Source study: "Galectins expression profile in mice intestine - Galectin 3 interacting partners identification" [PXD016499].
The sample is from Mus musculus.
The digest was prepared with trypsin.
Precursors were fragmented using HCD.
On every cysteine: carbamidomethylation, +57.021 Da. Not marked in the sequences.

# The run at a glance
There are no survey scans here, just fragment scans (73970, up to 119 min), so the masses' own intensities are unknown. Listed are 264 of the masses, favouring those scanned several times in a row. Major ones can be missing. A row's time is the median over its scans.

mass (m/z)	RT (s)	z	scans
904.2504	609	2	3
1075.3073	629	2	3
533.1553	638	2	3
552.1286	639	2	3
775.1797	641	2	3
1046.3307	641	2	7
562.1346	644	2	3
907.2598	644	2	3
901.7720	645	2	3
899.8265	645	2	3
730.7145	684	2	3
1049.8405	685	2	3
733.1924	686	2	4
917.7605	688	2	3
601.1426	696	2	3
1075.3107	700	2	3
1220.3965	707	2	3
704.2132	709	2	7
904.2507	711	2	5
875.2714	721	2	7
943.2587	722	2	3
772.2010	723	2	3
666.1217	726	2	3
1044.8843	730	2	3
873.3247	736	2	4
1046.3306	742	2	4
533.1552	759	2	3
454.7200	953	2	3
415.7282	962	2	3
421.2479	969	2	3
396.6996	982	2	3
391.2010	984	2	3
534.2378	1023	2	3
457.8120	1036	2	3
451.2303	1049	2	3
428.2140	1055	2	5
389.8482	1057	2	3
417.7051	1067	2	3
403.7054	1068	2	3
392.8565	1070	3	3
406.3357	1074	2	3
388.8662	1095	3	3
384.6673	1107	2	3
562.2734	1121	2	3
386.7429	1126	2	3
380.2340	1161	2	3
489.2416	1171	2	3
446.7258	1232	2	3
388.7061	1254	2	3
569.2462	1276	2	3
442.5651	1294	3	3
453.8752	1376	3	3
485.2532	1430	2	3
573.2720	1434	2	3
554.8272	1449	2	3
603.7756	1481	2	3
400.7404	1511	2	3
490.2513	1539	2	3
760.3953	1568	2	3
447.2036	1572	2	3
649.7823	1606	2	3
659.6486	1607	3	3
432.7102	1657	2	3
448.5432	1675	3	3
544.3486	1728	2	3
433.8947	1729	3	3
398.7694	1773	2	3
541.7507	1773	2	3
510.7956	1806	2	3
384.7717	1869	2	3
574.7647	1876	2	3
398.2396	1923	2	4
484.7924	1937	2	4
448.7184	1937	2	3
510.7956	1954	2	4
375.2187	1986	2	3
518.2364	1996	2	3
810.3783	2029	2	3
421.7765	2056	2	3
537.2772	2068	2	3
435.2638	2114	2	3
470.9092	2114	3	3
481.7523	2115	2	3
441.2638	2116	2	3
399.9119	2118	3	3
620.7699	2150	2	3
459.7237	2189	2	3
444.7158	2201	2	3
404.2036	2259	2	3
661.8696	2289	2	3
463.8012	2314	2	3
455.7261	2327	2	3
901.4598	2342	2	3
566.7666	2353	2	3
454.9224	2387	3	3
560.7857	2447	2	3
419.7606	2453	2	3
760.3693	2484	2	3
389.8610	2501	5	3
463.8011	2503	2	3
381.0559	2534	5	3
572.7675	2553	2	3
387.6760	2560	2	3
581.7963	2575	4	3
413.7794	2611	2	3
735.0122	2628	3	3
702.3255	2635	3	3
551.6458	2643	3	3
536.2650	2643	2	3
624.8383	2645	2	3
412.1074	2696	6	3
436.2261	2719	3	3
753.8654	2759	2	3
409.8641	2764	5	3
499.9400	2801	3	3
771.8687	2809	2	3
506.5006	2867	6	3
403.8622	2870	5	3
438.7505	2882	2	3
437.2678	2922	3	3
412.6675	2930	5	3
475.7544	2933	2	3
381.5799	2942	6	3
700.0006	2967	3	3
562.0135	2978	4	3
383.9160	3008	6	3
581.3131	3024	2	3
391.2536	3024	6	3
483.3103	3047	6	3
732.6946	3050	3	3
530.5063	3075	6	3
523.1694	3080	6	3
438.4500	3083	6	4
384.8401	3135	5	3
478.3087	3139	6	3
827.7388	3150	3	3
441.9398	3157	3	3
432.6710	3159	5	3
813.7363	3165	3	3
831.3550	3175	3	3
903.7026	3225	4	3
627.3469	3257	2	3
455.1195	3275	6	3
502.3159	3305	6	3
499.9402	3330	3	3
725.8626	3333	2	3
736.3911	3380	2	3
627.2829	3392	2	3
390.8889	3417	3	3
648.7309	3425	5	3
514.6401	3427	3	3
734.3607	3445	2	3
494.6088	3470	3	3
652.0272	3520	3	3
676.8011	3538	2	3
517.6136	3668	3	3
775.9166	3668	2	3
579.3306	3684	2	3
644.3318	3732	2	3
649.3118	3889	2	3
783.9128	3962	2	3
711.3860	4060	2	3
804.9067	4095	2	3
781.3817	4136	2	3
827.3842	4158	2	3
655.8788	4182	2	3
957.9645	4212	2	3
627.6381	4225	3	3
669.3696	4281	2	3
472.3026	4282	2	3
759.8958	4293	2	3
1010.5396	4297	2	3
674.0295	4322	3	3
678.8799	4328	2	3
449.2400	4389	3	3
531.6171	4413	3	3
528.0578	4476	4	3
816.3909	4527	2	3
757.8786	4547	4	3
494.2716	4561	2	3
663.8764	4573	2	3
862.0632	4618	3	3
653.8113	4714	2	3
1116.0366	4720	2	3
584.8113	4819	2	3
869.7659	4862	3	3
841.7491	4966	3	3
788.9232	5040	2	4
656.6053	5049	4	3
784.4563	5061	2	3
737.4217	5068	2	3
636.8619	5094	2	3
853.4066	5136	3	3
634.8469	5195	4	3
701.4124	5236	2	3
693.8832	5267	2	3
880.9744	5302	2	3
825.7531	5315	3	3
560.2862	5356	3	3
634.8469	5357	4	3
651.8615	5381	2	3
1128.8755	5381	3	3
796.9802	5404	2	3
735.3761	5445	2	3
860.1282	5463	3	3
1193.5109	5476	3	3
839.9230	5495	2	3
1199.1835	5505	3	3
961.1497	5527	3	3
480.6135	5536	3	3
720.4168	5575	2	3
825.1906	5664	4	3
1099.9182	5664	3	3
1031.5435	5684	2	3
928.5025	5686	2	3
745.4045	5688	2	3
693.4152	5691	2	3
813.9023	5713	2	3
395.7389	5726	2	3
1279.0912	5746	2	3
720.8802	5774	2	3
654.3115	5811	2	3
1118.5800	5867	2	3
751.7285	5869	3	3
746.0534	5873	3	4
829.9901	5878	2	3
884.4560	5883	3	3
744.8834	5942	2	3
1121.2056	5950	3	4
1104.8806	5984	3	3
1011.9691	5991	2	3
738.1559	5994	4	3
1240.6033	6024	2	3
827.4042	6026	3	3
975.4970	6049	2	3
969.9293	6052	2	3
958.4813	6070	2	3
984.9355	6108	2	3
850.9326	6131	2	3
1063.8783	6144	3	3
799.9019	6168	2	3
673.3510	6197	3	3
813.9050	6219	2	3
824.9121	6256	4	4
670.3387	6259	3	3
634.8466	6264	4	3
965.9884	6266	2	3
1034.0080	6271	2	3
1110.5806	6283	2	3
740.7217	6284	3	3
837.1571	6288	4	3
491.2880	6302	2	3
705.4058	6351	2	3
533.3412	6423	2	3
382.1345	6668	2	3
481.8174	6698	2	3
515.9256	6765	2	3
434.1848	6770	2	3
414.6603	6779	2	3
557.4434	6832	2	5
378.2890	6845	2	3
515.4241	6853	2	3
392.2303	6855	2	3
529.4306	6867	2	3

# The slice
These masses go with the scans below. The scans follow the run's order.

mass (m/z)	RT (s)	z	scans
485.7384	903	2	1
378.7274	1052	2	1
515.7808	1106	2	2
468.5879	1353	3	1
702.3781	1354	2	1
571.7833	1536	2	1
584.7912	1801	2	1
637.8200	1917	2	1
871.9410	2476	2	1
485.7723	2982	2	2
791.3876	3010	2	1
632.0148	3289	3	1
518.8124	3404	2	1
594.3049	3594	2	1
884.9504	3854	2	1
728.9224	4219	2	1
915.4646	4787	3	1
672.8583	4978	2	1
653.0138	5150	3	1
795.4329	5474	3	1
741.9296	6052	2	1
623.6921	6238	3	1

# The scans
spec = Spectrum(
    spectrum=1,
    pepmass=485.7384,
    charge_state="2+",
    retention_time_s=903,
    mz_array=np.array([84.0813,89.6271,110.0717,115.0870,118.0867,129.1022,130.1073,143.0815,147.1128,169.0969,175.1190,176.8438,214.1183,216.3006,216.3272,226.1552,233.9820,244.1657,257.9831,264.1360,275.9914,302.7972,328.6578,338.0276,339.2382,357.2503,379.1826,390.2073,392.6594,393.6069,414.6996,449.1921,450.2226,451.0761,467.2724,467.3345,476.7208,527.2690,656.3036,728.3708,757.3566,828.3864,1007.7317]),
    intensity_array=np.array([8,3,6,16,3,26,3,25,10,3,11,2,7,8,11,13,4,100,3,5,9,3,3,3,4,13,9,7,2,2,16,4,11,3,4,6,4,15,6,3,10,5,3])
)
Best hit: AAATEHSQR 99%
Fragment assignments: 110.0717 imm H; 115.0870 a2; 143.0815 b2; 175.1190 y1; 214.1183 b3; 264.1360 y4++; 328.6578 y5++; 379.1826 y6++; 390.2073 y3; 414.6996 y7++; 450.2226 y8++; 527.2690 y4; 656.3036 y5; 757.3566 y6; 828.3864 y7

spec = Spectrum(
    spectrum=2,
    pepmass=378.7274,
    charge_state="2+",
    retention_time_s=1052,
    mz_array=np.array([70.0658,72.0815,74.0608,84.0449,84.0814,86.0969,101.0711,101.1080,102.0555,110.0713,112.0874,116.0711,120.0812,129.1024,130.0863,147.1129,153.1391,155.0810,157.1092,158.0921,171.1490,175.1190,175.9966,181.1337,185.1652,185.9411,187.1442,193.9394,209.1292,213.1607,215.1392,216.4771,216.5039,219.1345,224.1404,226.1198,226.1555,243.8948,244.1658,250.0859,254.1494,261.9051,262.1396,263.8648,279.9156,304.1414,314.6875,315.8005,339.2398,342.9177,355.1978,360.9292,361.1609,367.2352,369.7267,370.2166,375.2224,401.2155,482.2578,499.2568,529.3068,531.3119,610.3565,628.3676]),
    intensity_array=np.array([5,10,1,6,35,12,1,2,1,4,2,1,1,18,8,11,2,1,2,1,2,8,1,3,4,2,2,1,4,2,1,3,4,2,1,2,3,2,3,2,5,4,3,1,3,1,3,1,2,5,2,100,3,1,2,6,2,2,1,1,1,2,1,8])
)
Best hit: [+26.0157]-GAVTRAR 40%
Fragment assignments: 72.0815 imm V; 74.0608 imm T; 84.0449 b1; 112.0874 imm R-NH3; 155.0810 b2; 157.1092 y1-H2O; 158.0921 y1-NH3; 175.1190 y1; 226.1555 a3; 254.1494 b3; 355.1978 b4; 369.7267 prec-H2O++; 370.2166 prec-NH3++

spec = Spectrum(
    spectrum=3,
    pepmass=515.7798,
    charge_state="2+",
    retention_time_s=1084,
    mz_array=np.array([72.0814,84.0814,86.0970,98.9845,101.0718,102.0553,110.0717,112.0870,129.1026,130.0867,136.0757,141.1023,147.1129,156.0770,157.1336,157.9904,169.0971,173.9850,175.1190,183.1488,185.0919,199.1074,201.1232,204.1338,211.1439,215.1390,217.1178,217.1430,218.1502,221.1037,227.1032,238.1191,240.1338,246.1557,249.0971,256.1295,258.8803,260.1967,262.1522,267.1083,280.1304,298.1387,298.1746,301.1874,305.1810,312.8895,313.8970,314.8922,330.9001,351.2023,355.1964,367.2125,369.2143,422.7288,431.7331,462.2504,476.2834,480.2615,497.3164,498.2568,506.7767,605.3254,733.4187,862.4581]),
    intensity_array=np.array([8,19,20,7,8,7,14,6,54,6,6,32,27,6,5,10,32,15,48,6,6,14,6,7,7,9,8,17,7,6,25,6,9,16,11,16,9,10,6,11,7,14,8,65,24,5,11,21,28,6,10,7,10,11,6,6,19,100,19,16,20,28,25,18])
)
Best hit: APEKETISR 99%
Fragment assignments: 84.0814 imm K-NH3; 86.0970 imm L/I; 102.0553 imm E; 112.0870 imm R-NH3; 141.1023 a2; 169.0971 b2; 175.1190 y1; 262.1522 y2; 280.1304 b3-H2O; 298.1387 b3; 355.1964 internal-PEK; 367.2125 y6++; 422.7288 y7-H2O++; 431.7331 y7++; 476.2834 y4; 480.2615 y8++; 506.7767 prec-H2O++; 605.3254 y5; 733.4187 y6; 862.4581 y7

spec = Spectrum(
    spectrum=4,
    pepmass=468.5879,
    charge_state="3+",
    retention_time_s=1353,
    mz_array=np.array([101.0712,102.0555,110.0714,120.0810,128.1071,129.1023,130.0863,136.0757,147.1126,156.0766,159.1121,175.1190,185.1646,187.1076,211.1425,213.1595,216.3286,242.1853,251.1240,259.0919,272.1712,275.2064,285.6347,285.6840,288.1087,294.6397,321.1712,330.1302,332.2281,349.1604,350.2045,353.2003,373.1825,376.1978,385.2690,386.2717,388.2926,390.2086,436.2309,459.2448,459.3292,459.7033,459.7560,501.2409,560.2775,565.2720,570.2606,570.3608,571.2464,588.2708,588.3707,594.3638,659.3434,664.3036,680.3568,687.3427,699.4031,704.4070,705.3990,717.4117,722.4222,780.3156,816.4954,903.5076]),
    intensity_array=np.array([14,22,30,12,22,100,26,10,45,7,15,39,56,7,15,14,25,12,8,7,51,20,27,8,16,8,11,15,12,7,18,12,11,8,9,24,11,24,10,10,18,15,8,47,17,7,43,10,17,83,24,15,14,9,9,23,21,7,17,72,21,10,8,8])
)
Best hit: RESQSVEEALKK 99%
Fragment assignments: 101.0712 imm Q; 102.0555 imm E; 129.1023 y1-H2O; 130.0863 y1-NH3; 147.1126 y1; 159.1121 internal-SV-CO; 187.1076 internal-SV; 242.1853 internal-LK; 251.1240 b4++; 259.0919 internal-EE; 275.2064 y2; 285.6347 b5-H2O++; 285.6840 y5-H2O++; 294.6397 b5++; 330.1302 internal-EEA; 350.2045 y6-H2O++; 373.1825 b3; 388.2926 y3; 459.3292 y4; 501.2409 b4; 560.2775 a5; 565.2720 b10++; 570.2606 b5-H2O; 570.3608 y5-H2O; 571.2464 b5-NH3; 588.2708 b5; 588.3707 y5; 659.3434 a6; 687.3427 b6; 699.4031 y6-H2O; 717.4117 y6; 903.5076 y8

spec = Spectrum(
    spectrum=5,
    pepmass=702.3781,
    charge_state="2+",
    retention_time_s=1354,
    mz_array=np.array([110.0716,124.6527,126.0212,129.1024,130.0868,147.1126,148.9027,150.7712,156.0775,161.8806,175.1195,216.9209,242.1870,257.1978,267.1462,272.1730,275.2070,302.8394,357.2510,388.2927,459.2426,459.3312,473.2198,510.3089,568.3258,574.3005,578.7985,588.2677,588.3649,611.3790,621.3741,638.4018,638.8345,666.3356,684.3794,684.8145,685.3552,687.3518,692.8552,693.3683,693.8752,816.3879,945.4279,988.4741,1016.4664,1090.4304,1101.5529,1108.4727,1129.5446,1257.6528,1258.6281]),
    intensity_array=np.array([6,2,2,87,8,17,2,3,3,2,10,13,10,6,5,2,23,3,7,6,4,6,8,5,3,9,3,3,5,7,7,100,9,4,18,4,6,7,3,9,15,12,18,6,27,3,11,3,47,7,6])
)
Same neutral mass as scan 4, in a different charge state and at about the same time. Shared peaks include scan 4's b5, b6, y1, y2, y3, y4 and y5.
Best hit: RESQSVEEALKK 99%
Fragment assignments: 129.1024 y1-H2O; 130.0868 y1-NH3; 147.1126 y1; 257.1978 y2-H2O; 275.2070 y2; 388.2927 y3; 459.3312 y4; 473.2198 b8++; 588.2677 b5; 588.3649 y5; 687.3518 b6; 693.3683 prec-H2O++; 693.8752 prec-NH3++; 816.3879 b7; 945.4279 b8; 988.4741 a9; 1016.4664 b9; 1101.5529 a10; 1129.5446 b10; 1257.6528 b11

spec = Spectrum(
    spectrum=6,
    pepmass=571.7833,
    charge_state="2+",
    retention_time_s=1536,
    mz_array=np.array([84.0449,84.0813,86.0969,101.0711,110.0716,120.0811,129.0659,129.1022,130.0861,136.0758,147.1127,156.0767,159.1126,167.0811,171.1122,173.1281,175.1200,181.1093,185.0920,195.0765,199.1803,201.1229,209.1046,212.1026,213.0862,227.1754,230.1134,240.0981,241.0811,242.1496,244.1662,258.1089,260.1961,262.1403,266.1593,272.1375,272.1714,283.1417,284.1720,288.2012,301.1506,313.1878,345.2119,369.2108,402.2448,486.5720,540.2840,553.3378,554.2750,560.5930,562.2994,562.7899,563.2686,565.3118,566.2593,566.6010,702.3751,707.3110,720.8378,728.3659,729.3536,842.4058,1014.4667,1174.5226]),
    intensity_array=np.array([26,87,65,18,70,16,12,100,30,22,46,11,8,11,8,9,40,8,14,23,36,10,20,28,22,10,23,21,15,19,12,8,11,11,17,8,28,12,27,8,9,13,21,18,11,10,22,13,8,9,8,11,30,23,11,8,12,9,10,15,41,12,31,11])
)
Best hit: KGDNYYLNR 99%
Fragment assignments: 84.0813 imm K-NH3; 86.0969 imm L/I; 136.0758 imm Y; 175.1200 y1; 272.1375 y2-NH3; 283.1417 b3-H2O; 301.1506 b3; 402.2448 y3; 563.2686 prec-NH3++; 565.3118 y4; 728.3659 y5; 842.4058 y6; 1014.4667 y8

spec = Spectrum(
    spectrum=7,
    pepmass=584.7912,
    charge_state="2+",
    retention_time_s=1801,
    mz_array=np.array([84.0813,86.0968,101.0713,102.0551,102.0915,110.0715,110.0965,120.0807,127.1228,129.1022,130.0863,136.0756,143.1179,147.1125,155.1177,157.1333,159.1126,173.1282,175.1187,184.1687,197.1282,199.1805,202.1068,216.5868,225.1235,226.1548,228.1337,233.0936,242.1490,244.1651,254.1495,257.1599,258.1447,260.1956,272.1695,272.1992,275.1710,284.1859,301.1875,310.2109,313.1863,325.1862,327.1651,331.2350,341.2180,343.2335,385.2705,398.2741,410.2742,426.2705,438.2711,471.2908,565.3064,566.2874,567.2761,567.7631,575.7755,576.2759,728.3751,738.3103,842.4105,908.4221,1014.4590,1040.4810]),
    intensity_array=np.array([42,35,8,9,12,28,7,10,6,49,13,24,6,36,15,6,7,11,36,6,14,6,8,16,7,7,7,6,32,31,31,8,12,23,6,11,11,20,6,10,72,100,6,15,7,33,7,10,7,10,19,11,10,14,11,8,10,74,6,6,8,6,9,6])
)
Best hit: no reliable match

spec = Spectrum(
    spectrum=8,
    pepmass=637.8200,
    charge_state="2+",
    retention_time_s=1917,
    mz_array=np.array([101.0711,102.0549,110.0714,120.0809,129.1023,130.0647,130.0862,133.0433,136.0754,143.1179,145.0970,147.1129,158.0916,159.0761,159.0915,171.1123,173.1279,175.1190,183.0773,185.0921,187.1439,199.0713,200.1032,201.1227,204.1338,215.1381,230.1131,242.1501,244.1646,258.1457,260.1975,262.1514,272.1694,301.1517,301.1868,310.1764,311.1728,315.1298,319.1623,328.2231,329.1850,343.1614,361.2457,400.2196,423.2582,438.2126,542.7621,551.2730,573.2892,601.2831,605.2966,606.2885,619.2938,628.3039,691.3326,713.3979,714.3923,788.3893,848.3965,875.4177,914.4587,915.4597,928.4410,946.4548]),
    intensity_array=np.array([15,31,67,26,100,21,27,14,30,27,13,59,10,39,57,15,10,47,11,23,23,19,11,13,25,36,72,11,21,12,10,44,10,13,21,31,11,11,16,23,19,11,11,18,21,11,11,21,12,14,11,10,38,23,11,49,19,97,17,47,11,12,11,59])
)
Best hit: SAAVASPGGSIDSR 99%
Fragment assignments: 158.0916 y1-NH3; 159.0761 b2; 175.1190 y1; 230.1131 b3; 242.1501 internal-AAV; 258.1457 internal-VAS; 262.1514 y2; 301.1868 a4; 311.1728 b4-H2O; 329.1850 b4; 400.2196 b5; 438.2126 y9++; 691.3326 y7; 788.3893 y8; 875.4177 y9; 928.4410 y10-H2O; 946.4548 y10

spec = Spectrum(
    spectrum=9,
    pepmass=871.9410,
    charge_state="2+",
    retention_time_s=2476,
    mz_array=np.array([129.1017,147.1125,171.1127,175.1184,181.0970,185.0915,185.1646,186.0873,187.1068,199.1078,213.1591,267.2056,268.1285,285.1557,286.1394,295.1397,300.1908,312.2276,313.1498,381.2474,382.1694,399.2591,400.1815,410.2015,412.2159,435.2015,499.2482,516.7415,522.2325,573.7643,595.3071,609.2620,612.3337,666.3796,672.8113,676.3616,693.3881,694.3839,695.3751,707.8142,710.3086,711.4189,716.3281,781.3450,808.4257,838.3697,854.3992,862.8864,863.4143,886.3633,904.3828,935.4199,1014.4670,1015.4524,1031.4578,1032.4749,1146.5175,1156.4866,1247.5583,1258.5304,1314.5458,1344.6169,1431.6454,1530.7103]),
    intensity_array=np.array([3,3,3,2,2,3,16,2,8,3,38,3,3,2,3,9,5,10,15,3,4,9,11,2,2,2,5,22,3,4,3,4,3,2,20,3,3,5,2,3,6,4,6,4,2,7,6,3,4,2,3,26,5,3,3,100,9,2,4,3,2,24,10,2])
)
Best hit: VLVSPTNPPGATSSCQK 99%
Fragment assignments: 129.1017 y1-H2O; 147.1125 y1; 171.1127 internal-PT-CO; 181.0970 internal-PT-H2O; 185.0915 internal-SP; 185.1646 a2; 187.1068 internal-VS; 199.1078 internal-PT; 213.1591 b2; 268.1285 internal-SPT-H2O; 286.1394 internal-SPT; 295.1397 internal-PTN-H2O; 300.1908 internal-LVS; 312.2276 b3; 313.1498 internal-PTN; 381.2474 b4-H2O; 399.2591 b4; 400.1815 internal-SPTN; 410.2015 internal-PTNP; 435.2015 y3; 516.7415 y10++; 522.2325 y4; 573.7643 y11++; 609.2620 y5; 672.8113 y13++; 693.3881 b7-H2O; 707.8142 y14-NH3++; 710.3086 y6; 716.3281 y14++; 781.3450 y7; 838.3697 y8; 935.4199 y9; 1014.4670 y10-H2O; 1015.4524 y10-NH3; 1032.4749 y10; 1146.5175 y11; 1247.5583 y12; 1344.6169 y13; 1431.6454 y14; 1530.7103 y15

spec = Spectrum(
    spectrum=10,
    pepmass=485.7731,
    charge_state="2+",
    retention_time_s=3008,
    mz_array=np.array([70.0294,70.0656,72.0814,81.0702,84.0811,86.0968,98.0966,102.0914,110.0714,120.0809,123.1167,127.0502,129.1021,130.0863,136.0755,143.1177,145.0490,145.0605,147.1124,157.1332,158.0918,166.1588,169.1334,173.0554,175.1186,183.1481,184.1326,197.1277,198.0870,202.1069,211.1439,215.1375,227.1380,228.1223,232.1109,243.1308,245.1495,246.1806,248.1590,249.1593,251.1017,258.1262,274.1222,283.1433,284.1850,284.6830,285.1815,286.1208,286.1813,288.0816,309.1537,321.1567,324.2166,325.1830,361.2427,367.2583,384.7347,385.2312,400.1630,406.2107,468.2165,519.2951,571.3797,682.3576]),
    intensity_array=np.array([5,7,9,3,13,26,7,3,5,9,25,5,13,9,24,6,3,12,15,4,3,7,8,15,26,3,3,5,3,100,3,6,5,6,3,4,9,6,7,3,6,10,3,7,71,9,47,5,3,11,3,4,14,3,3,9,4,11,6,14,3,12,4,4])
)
Best hit: [+26.0157]-VCNPIITK 65%
Fragment assignments: 70.0656 imm P; 72.0814 imm V; 84.0811 imm K-NH3; 86.0968 imm L/I; 98.0966 a1; 129.1021 y1-H2O; 130.0863 y1-NH3; 147.1124 y1; 248.1590 y2; 258.1262 a2; 286.1208 b2; 361.2427 y3; 400.1630 b3; 571.3797 y5

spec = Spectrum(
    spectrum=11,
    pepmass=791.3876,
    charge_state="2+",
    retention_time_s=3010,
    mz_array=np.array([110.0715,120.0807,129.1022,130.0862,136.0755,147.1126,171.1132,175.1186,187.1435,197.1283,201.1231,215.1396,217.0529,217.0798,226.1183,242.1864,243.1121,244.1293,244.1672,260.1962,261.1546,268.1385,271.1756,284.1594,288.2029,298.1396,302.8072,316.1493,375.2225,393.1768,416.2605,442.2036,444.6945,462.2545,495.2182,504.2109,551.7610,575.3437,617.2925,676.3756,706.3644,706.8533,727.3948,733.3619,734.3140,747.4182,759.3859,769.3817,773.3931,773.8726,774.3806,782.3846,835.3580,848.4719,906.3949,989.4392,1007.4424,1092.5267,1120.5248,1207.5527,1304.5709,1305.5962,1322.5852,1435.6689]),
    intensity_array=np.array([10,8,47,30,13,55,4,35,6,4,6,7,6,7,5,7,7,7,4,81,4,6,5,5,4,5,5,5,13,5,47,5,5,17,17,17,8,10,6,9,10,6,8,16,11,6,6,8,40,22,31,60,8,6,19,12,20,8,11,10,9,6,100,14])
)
Best hit: [+42.0106]-QRDYETATLSDIK 65%
Fragment assignments: 129.1022 y1-H2O; 130.0862 y1-NH3; 136.0755 imm Y; 147.1126 y1; 187.1435 internal-TL-CO; 197.1283 internal-TL-H2O; 201.1231 internal-LS; 215.1396 internal-TL; 242.1864 y2-H2O; 260.1962 y2; 298.1396 internal-LSD-H2O; 316.1493 internal-LSD; 375.2225 y3; 442.2036 b3; 444.6945 b7-H2O++; 462.2545 y4; 495.2182 b8-H2O++; 551.7610 b9-H2O++; 575.3437 y5; 734.3140 b5; 747.4182 y7; 782.3846 prec-H2O++; 835.3580 b6; 848.4719 y8; 906.3949 b7; 989.4392 b8-H2O; 1007.4424 b8; 1092.5267 a9; 1120.5248 b9; 1207.5527 b10; 1304.5709 b11-H2O; 1322.5852 b11; 1435.6689 b12

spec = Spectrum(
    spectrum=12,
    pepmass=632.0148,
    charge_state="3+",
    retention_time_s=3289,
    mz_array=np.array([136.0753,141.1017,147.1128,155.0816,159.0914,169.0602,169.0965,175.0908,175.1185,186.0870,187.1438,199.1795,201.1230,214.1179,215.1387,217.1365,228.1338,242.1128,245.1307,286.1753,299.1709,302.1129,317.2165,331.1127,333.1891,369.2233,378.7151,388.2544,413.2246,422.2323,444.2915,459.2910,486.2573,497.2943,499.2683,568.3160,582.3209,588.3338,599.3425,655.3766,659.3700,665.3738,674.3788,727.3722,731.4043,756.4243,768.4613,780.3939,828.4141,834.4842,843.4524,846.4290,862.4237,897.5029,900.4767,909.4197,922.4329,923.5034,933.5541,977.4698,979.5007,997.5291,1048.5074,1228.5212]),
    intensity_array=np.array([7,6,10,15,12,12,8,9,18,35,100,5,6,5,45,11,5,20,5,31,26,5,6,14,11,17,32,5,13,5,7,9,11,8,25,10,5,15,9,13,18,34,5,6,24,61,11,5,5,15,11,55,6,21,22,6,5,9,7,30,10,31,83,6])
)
Best hit: GQIIKDIEPGSPAEAAGLK 99%
Fragment assignments: 147.1128 y1; 169.0602 b2-NH3; 186.0870 b2; 242.1128 internal-PGS; 299.1709 b3; 317.2165 y3; 378.7151 y8++; 388.2544 y4; 413.2246 y9-H2O++; 422.2323 y9++; 459.2910 y5; 486.2573 internal-KDIE; 499.2683 y11++; 588.3338 y6; 655.3766 b6; 659.3700 y7; 756.4243 y8; 768.4613 b7; 843.4524 y9; 897.5029 b8; 900.4767 y10; 997.5291 y11
Likely interfering peptide: MLIEHDSTWDPAQPPR (3+, m/z 631.64): 175.1185 y1; 245.1307 b2; 369.2233 y3; 568.3160 y5; 665.3738 y6; 780.3939 y7; 1228.5212 b10

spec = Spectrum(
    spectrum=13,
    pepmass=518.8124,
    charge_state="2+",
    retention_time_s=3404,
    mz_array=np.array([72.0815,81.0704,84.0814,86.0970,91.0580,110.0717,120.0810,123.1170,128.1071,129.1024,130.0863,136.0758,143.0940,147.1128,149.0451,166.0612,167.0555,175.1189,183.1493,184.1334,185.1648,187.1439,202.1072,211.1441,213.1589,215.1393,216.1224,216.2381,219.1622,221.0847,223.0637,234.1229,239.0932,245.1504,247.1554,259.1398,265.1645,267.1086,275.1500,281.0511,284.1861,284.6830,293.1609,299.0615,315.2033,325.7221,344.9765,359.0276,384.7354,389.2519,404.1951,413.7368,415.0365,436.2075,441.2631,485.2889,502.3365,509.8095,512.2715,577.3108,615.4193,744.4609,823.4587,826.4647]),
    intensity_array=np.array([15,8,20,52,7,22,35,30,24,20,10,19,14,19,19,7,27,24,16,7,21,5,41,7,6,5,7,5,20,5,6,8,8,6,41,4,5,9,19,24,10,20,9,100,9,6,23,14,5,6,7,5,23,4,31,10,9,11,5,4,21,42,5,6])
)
Best hit: [+42.0106]-LHELIITR 85%
Fragment assignments: 86.0970 imm L/I; 110.0717 imm H; 128.1071 a1; 175.1189 y1; 259.1398 y2-NH3; 265.1645 a2; 275.1500 b2-H2O; 293.1609 b2; 389.2519 y3; 404.1951 b3-H2O; 441.2631 y7++; 502.3365 y4; 509.8095 prec-H2O++; 615.4193 y5; 744.4609 y6

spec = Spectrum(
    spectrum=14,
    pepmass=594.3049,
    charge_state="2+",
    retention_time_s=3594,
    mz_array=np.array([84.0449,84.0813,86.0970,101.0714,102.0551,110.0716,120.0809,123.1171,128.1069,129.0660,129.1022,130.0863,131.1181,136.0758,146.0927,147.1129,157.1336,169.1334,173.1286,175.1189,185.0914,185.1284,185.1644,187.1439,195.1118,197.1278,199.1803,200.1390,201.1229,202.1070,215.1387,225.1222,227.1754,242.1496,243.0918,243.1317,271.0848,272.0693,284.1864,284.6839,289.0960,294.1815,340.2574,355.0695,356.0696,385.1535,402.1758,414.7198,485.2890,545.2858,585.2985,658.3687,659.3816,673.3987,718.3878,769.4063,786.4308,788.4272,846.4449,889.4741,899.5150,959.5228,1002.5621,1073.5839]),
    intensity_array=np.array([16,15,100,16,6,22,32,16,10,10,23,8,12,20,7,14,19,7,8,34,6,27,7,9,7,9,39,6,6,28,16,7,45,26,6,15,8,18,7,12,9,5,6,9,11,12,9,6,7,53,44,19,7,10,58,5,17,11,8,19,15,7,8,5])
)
Best hit: QCLQLPCLR 99%
Fragment assignments: 84.0449 imm Q-NH3; 86.0970 imm L/I; 101.0714 a1; 175.1189 y1; 271.0848 b2-H2O; 272.0693 b2-NH3; 289.0960 b2; 385.1535 b3-NH3; 402.1758 b3; 545.2858 y4; 585.2985 prec-H2O++; 658.3687 y5; 769.4063 y6-NH3; 786.4308 y6; 899.5150 y7

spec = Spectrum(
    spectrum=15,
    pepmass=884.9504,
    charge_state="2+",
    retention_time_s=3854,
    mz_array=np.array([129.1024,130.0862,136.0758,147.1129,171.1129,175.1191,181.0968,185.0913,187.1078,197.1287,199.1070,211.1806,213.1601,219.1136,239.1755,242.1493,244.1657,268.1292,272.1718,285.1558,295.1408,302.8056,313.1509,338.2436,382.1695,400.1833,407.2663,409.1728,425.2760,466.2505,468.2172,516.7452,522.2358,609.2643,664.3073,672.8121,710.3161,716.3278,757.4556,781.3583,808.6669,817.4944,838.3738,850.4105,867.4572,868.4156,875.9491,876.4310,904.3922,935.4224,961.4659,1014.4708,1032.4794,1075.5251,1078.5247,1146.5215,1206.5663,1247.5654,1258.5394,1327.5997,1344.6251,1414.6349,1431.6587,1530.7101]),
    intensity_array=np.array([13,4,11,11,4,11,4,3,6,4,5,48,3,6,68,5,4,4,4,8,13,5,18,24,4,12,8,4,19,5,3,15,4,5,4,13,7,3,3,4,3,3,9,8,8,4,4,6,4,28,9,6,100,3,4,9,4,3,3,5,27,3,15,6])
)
Against scan 9, this peptide measures about 26.02 Da heavier. Shared peaks include that scan's y10++, y11, y12, y13, y13++, y14, y14++ and y15. Shifted by that mass: scan 9's b2 to 239.1755, b3 to 338.2436, b4 to 425.2760.
Best hit: [+26.0157]-VLVSPTNPPGATSSCQK 85%
Fragment assignments: 129.1024 y1-H2O; 130.0862 y1-NH3; 147.1129 y1; 171.1129 internal-PT-CO; 181.0968 internal-PT-H2O; 185.0913 internal-SP; 187.1078 internal-VS; 199.1070 internal-PT; 211.1806 a2; 213.1601 internal-LV; 239.1755 b2; 295.1408 internal-PTN-H2O; 313.1509 internal-PTN; 338.2436 b3; 400.1833 internal-SPTN; 407.2663 b4-H2O; 425.2760 b4; 468.2172 y9++; 516.7452 y10++; 522.2358 y4; 609.2643 y5; 664.3073 y13-NH3++; 672.8121 y13++; 710.3161 y6; 716.3278 y14++; 781.3583 y7; 838.3738 y8; 875.9491 prec-H2O++; 876.4310 prec-NH3++; 935.4224 y9; 1014.4708 y10-H2O; 1032.4794 y10; 1146.5215 y11; 1247.5654 y12; 1327.5997 y13-NH3; 1344.6251 y13; 1414.6349 y14-NH3; 1431.6587 y14; 1530.7101 y15

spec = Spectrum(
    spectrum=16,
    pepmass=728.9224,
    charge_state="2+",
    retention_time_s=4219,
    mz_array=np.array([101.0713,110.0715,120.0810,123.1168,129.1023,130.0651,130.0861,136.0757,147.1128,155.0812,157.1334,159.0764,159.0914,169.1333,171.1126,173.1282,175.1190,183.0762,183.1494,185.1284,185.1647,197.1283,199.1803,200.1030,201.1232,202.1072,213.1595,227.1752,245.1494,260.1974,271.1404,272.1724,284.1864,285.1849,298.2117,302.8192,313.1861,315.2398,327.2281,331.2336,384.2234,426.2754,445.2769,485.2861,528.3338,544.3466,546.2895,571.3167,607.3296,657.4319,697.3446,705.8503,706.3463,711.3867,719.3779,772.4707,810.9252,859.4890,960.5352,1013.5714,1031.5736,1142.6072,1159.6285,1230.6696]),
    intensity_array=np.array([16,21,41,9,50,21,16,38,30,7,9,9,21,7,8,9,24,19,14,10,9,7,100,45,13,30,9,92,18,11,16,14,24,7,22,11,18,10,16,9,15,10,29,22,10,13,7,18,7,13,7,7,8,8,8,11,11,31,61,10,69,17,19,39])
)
Best hit: ILAQATSDLVNAIK 99%
Fragment assignments: 101.0713 imm Q; 129.1023 y1-H2O; 130.0861 y1-NH3; 147.1128 y1; 157.1334 internal-LA-CO; 185.1284 internal-LA; 185.1647 internal-LV-CO; 199.1803 a2; 200.1030 internal-AQ; 213.1595 internal-LV; 227.1752 b2; 260.1974 y2; 271.1404 internal-AQA; 298.2117 b3; 313.1861 internal-LAQ; 331.2336 y3; 384.2234 internal-LAQA; 426.2754 b4; 445.2769 y4; 544.3466 y5; 571.3167 y11-H2O++; 607.3296 y12-NH3++; 657.4319 y6; 859.4890 y8; 960.5352 y9; 1013.5714 y10-H2O; 1031.5736 y10; 1142.6072 y11-NH3; 1159.6285 y11; 1230.6696 y12

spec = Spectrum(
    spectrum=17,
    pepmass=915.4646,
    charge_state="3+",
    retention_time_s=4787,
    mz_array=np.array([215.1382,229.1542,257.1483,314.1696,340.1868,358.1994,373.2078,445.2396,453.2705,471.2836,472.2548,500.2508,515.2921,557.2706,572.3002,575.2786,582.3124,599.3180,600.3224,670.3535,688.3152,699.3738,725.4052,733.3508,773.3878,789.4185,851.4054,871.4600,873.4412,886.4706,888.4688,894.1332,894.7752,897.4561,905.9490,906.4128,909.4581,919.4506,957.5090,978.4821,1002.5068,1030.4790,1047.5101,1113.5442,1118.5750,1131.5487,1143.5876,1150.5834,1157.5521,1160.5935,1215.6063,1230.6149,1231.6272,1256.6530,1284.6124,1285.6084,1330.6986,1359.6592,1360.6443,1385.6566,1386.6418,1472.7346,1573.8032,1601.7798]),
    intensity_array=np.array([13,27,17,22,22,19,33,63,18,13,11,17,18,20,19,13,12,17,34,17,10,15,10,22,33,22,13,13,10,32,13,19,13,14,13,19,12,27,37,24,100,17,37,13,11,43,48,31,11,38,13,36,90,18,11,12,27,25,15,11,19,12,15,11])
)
Best hit: KPTTTM[+15.9949]IPDVDCLLWAIGRDPNSK 90%
Fragment assignments: 445.2396 y4; 572.3002 y10++; 688.3152 b12++; 773.3878 y7; 789.4185 b7; 886.4706 b8; 894.1332 prec-CH4SO+++; 909.4581 prec-H2O+++; 957.5090 y9; 978.4821 y17++; 1143.5876 y10; 1150.5834 b20++; 1215.6063 b11; 1256.6530 y11; 1573.8032 a14; 1601.7798 b14

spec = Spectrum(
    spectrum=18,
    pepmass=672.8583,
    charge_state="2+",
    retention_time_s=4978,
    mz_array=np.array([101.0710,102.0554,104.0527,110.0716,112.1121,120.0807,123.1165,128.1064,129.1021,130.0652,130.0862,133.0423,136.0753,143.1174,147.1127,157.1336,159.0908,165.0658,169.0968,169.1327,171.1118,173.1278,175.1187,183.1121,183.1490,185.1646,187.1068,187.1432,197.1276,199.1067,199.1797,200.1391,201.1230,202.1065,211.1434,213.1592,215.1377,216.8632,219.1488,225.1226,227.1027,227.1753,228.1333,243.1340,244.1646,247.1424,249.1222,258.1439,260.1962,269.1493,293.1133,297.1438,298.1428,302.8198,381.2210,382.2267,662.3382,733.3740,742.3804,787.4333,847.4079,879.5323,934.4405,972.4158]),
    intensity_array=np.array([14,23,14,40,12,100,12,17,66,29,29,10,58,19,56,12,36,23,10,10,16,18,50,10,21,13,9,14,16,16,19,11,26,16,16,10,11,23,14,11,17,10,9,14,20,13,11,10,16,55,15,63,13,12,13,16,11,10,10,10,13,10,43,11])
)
Best hit: [-17.0265]-QTMEELKELLK 50%; else EILPGTFNPMPK at M+1 5%
The evidence is split between these peptides.
Fragment assignments under the best match: 101.0710 imm Q; 102.0554 imm E; 104.0527 imm M; 129.1021 y1-H2O; 130.0862 y1-NH3; 147.1127 y1; 260.1962 y2; 972.4158 b8

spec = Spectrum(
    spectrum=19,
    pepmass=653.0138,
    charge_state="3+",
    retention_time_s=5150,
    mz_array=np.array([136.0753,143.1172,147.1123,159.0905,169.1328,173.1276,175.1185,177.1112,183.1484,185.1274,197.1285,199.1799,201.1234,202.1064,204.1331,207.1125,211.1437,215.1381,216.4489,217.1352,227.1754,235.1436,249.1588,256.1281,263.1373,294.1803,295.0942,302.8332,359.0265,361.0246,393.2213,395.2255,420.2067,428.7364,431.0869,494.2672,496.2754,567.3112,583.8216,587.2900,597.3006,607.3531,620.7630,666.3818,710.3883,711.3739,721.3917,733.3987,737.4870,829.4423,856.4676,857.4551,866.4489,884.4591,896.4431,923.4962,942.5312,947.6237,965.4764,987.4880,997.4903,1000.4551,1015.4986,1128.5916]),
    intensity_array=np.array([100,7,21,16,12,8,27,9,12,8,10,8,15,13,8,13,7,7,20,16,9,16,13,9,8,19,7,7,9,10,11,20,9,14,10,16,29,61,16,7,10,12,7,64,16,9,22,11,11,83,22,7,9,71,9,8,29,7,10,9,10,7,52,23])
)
Best hit: GVVHTIGGYMLYVATTFK 99%
Fragment assignments: 136.0753 imm Y; 147.1123 y1; 197.1285 internal-TI-H2O; 215.1381 internal-TI; 235.1436 internal-YV-CO; 263.1373 internal-YV; 294.1803 y2; 393.2213 b4; 395.2255 y3; 494.2672 b5; 496.2754 y4; 567.3112 y5; 607.3531 b6; 666.3818 y6; 721.3917 b8; 829.4423 y7; 856.4676 a9; 866.4489 b9-H2O; 884.4591 b9; 942.5312 y8; 997.4903 b10-H2O; 1015.4986 b10; 1128.5916 b11

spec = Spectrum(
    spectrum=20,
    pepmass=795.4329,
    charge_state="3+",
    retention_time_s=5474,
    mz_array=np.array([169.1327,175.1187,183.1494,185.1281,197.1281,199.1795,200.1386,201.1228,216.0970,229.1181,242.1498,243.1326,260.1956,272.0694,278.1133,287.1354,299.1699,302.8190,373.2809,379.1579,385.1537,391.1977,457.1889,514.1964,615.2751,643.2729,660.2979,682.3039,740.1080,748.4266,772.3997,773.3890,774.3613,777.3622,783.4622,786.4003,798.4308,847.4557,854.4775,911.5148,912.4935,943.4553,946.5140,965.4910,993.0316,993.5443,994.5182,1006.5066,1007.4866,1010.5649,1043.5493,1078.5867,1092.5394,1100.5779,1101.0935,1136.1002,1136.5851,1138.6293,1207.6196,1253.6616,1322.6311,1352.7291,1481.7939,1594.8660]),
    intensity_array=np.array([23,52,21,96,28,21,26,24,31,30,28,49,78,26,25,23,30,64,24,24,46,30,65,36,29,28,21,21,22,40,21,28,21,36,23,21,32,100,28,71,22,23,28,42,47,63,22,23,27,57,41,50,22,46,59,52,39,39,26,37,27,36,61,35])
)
Best hit: IANTYNLIEVDKYVNNFILK 99%
Fragment assignments: 185.1281 b2; 260.1956 y2; 287.1354 internal-ANT; 299.1699 b3; 373.2809 y3; 379.1579 internal-NTY; 391.1977 internal-YNL; 660.2979 b6-NH3; 748.4266 y6; 772.3997 b7-H2O; 773.3890 b7-NH3; 854.4775 y14++; 911.5148 y15++; 993.0316 y16++; 993.5443 y8-NH3; 1006.5066 b17++; 1010.5649 y8; 1043.5493 y17++; 1100.5779 y18++; 1136.1002 y19++; 1481.7939 y12; 1594.8660 y13

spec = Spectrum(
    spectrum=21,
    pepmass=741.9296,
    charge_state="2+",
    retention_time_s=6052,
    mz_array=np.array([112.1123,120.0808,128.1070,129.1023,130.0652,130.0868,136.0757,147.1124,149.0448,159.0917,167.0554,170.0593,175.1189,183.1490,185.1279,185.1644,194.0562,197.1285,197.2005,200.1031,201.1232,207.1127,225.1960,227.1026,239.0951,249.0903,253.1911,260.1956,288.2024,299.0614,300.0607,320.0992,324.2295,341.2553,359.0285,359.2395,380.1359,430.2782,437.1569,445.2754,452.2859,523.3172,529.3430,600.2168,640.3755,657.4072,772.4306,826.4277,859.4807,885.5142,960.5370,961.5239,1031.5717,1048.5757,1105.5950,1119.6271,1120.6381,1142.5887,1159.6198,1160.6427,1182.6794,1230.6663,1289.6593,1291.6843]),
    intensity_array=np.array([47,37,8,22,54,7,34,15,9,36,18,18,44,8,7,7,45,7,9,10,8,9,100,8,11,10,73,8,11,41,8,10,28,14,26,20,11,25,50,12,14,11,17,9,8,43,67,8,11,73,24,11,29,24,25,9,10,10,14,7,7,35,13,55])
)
Against scan 16, the neutral mass is about 26.01 Da heavier. The peaks in common include that scan's y1, y2, y4, y8, y9, y10, y11 and y12. Moved by the same mass: scan 16's b2 to 253.1911, b3 to 324.2295, b4 to 452.2859.
Best hit: [+26.0157]-ILAQATSDLVNAIK 85%
Fragment assignments: 112.1123 a1; 129.1023 y1-H2O; 130.0868 y1-NH3; 147.1124 y1; 225.1960 a2; 253.1911 b2; 260.1956 y2; 324.2295 b3; 445.2754 y4; 452.2859 b4; 523.3172 b5; 826.4277 b8; 859.4807 y8; 960.5370 y9; 1031.5717 y10; 1142.5887 y11-NH3; 1159.6198 y11; 1230.6663 y12

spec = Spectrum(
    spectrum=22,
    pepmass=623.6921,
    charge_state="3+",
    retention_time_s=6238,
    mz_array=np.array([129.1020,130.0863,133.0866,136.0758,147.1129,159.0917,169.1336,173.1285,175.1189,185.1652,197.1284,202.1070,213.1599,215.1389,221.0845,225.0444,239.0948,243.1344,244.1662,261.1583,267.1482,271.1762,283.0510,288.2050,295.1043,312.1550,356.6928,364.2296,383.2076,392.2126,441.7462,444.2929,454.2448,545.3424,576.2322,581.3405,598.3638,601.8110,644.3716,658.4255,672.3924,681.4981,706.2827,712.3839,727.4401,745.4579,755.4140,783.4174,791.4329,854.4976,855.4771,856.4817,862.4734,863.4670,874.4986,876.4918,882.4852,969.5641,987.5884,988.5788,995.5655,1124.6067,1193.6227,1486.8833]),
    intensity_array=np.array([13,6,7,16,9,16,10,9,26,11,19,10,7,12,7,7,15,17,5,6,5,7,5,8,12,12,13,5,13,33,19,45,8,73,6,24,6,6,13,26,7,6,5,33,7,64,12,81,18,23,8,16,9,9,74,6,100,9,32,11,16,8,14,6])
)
Best hit: ERPVVMAVLESLTGVLR 98%
Fragment assignments: 169.1336 internal-PV-CO; 175.1189 y1; 185.1652 internal-VL-CO; 197.1284 internal-PV; 213.1599 internal-VL; 215.1389 internal-LT; 243.1344 internal-LE; 271.1762 y2-NH3; 288.2050 y2; 356.6928 b6++; 364.2296 y7-H2O++; 383.2076 b3; 392.2126 b7++; 441.7462 b8++; 444.2929 y4; 545.3424 y5; 581.3405 b5; 658.4255 y6; 712.3839 b6; 727.4401 y7-H2O; 745.4579 y7; 783.4174 b7; 791.4329 b15++; 854.4976 a8; 856.4817 y8-H2O; 874.4986 y8; 882.4852 b8; 969.5641 y9-H2O; 987.5884 y9; 995.5655 b9; 1124.6067 b10; 1193.6227 b11-H2O; 1486.8833 y14

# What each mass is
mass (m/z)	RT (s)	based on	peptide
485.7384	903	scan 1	AAATEHSQR
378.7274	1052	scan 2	[+26.0157]-GAVTRAR (only a guess)
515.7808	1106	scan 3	APEKETISR
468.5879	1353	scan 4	RESQSVEEALKK
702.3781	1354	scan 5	RESQSVEEALKK
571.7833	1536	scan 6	KGDNYYLNR
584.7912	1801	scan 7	unassigned
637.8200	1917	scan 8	SAAVASPGGSIDSR
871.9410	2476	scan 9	VLVSPTNPPGATSSCQK
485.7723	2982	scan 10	[+26.0157]-VCNPIITK (uncertain)
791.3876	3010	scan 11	[+42.0106]-QRDYETATLSDIK (uncertain)
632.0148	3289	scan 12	GQIIKDIEPGSPAEAAGLK
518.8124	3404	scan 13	[+42.0106]-LHELIITR
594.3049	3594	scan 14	QCLQLPCLR
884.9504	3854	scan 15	[+26.0157]-VLVSPTNPPGATSSCQK
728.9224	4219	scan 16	ILAQATSDLVNAIK
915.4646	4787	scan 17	KPTTTM[+15.9949]IPDVDCLLWAIGRDPNSK
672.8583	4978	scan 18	[-17.0265]-QTMEELKELLK (uncertain)
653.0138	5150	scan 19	GVVHTIGGYMLYVATTFK
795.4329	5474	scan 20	IANTYNLIEVDKYVNNFILK
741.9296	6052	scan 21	[+26.0157]-ILAQATSDLVNAIK
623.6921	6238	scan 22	ERPVVMAVLESLTGVLR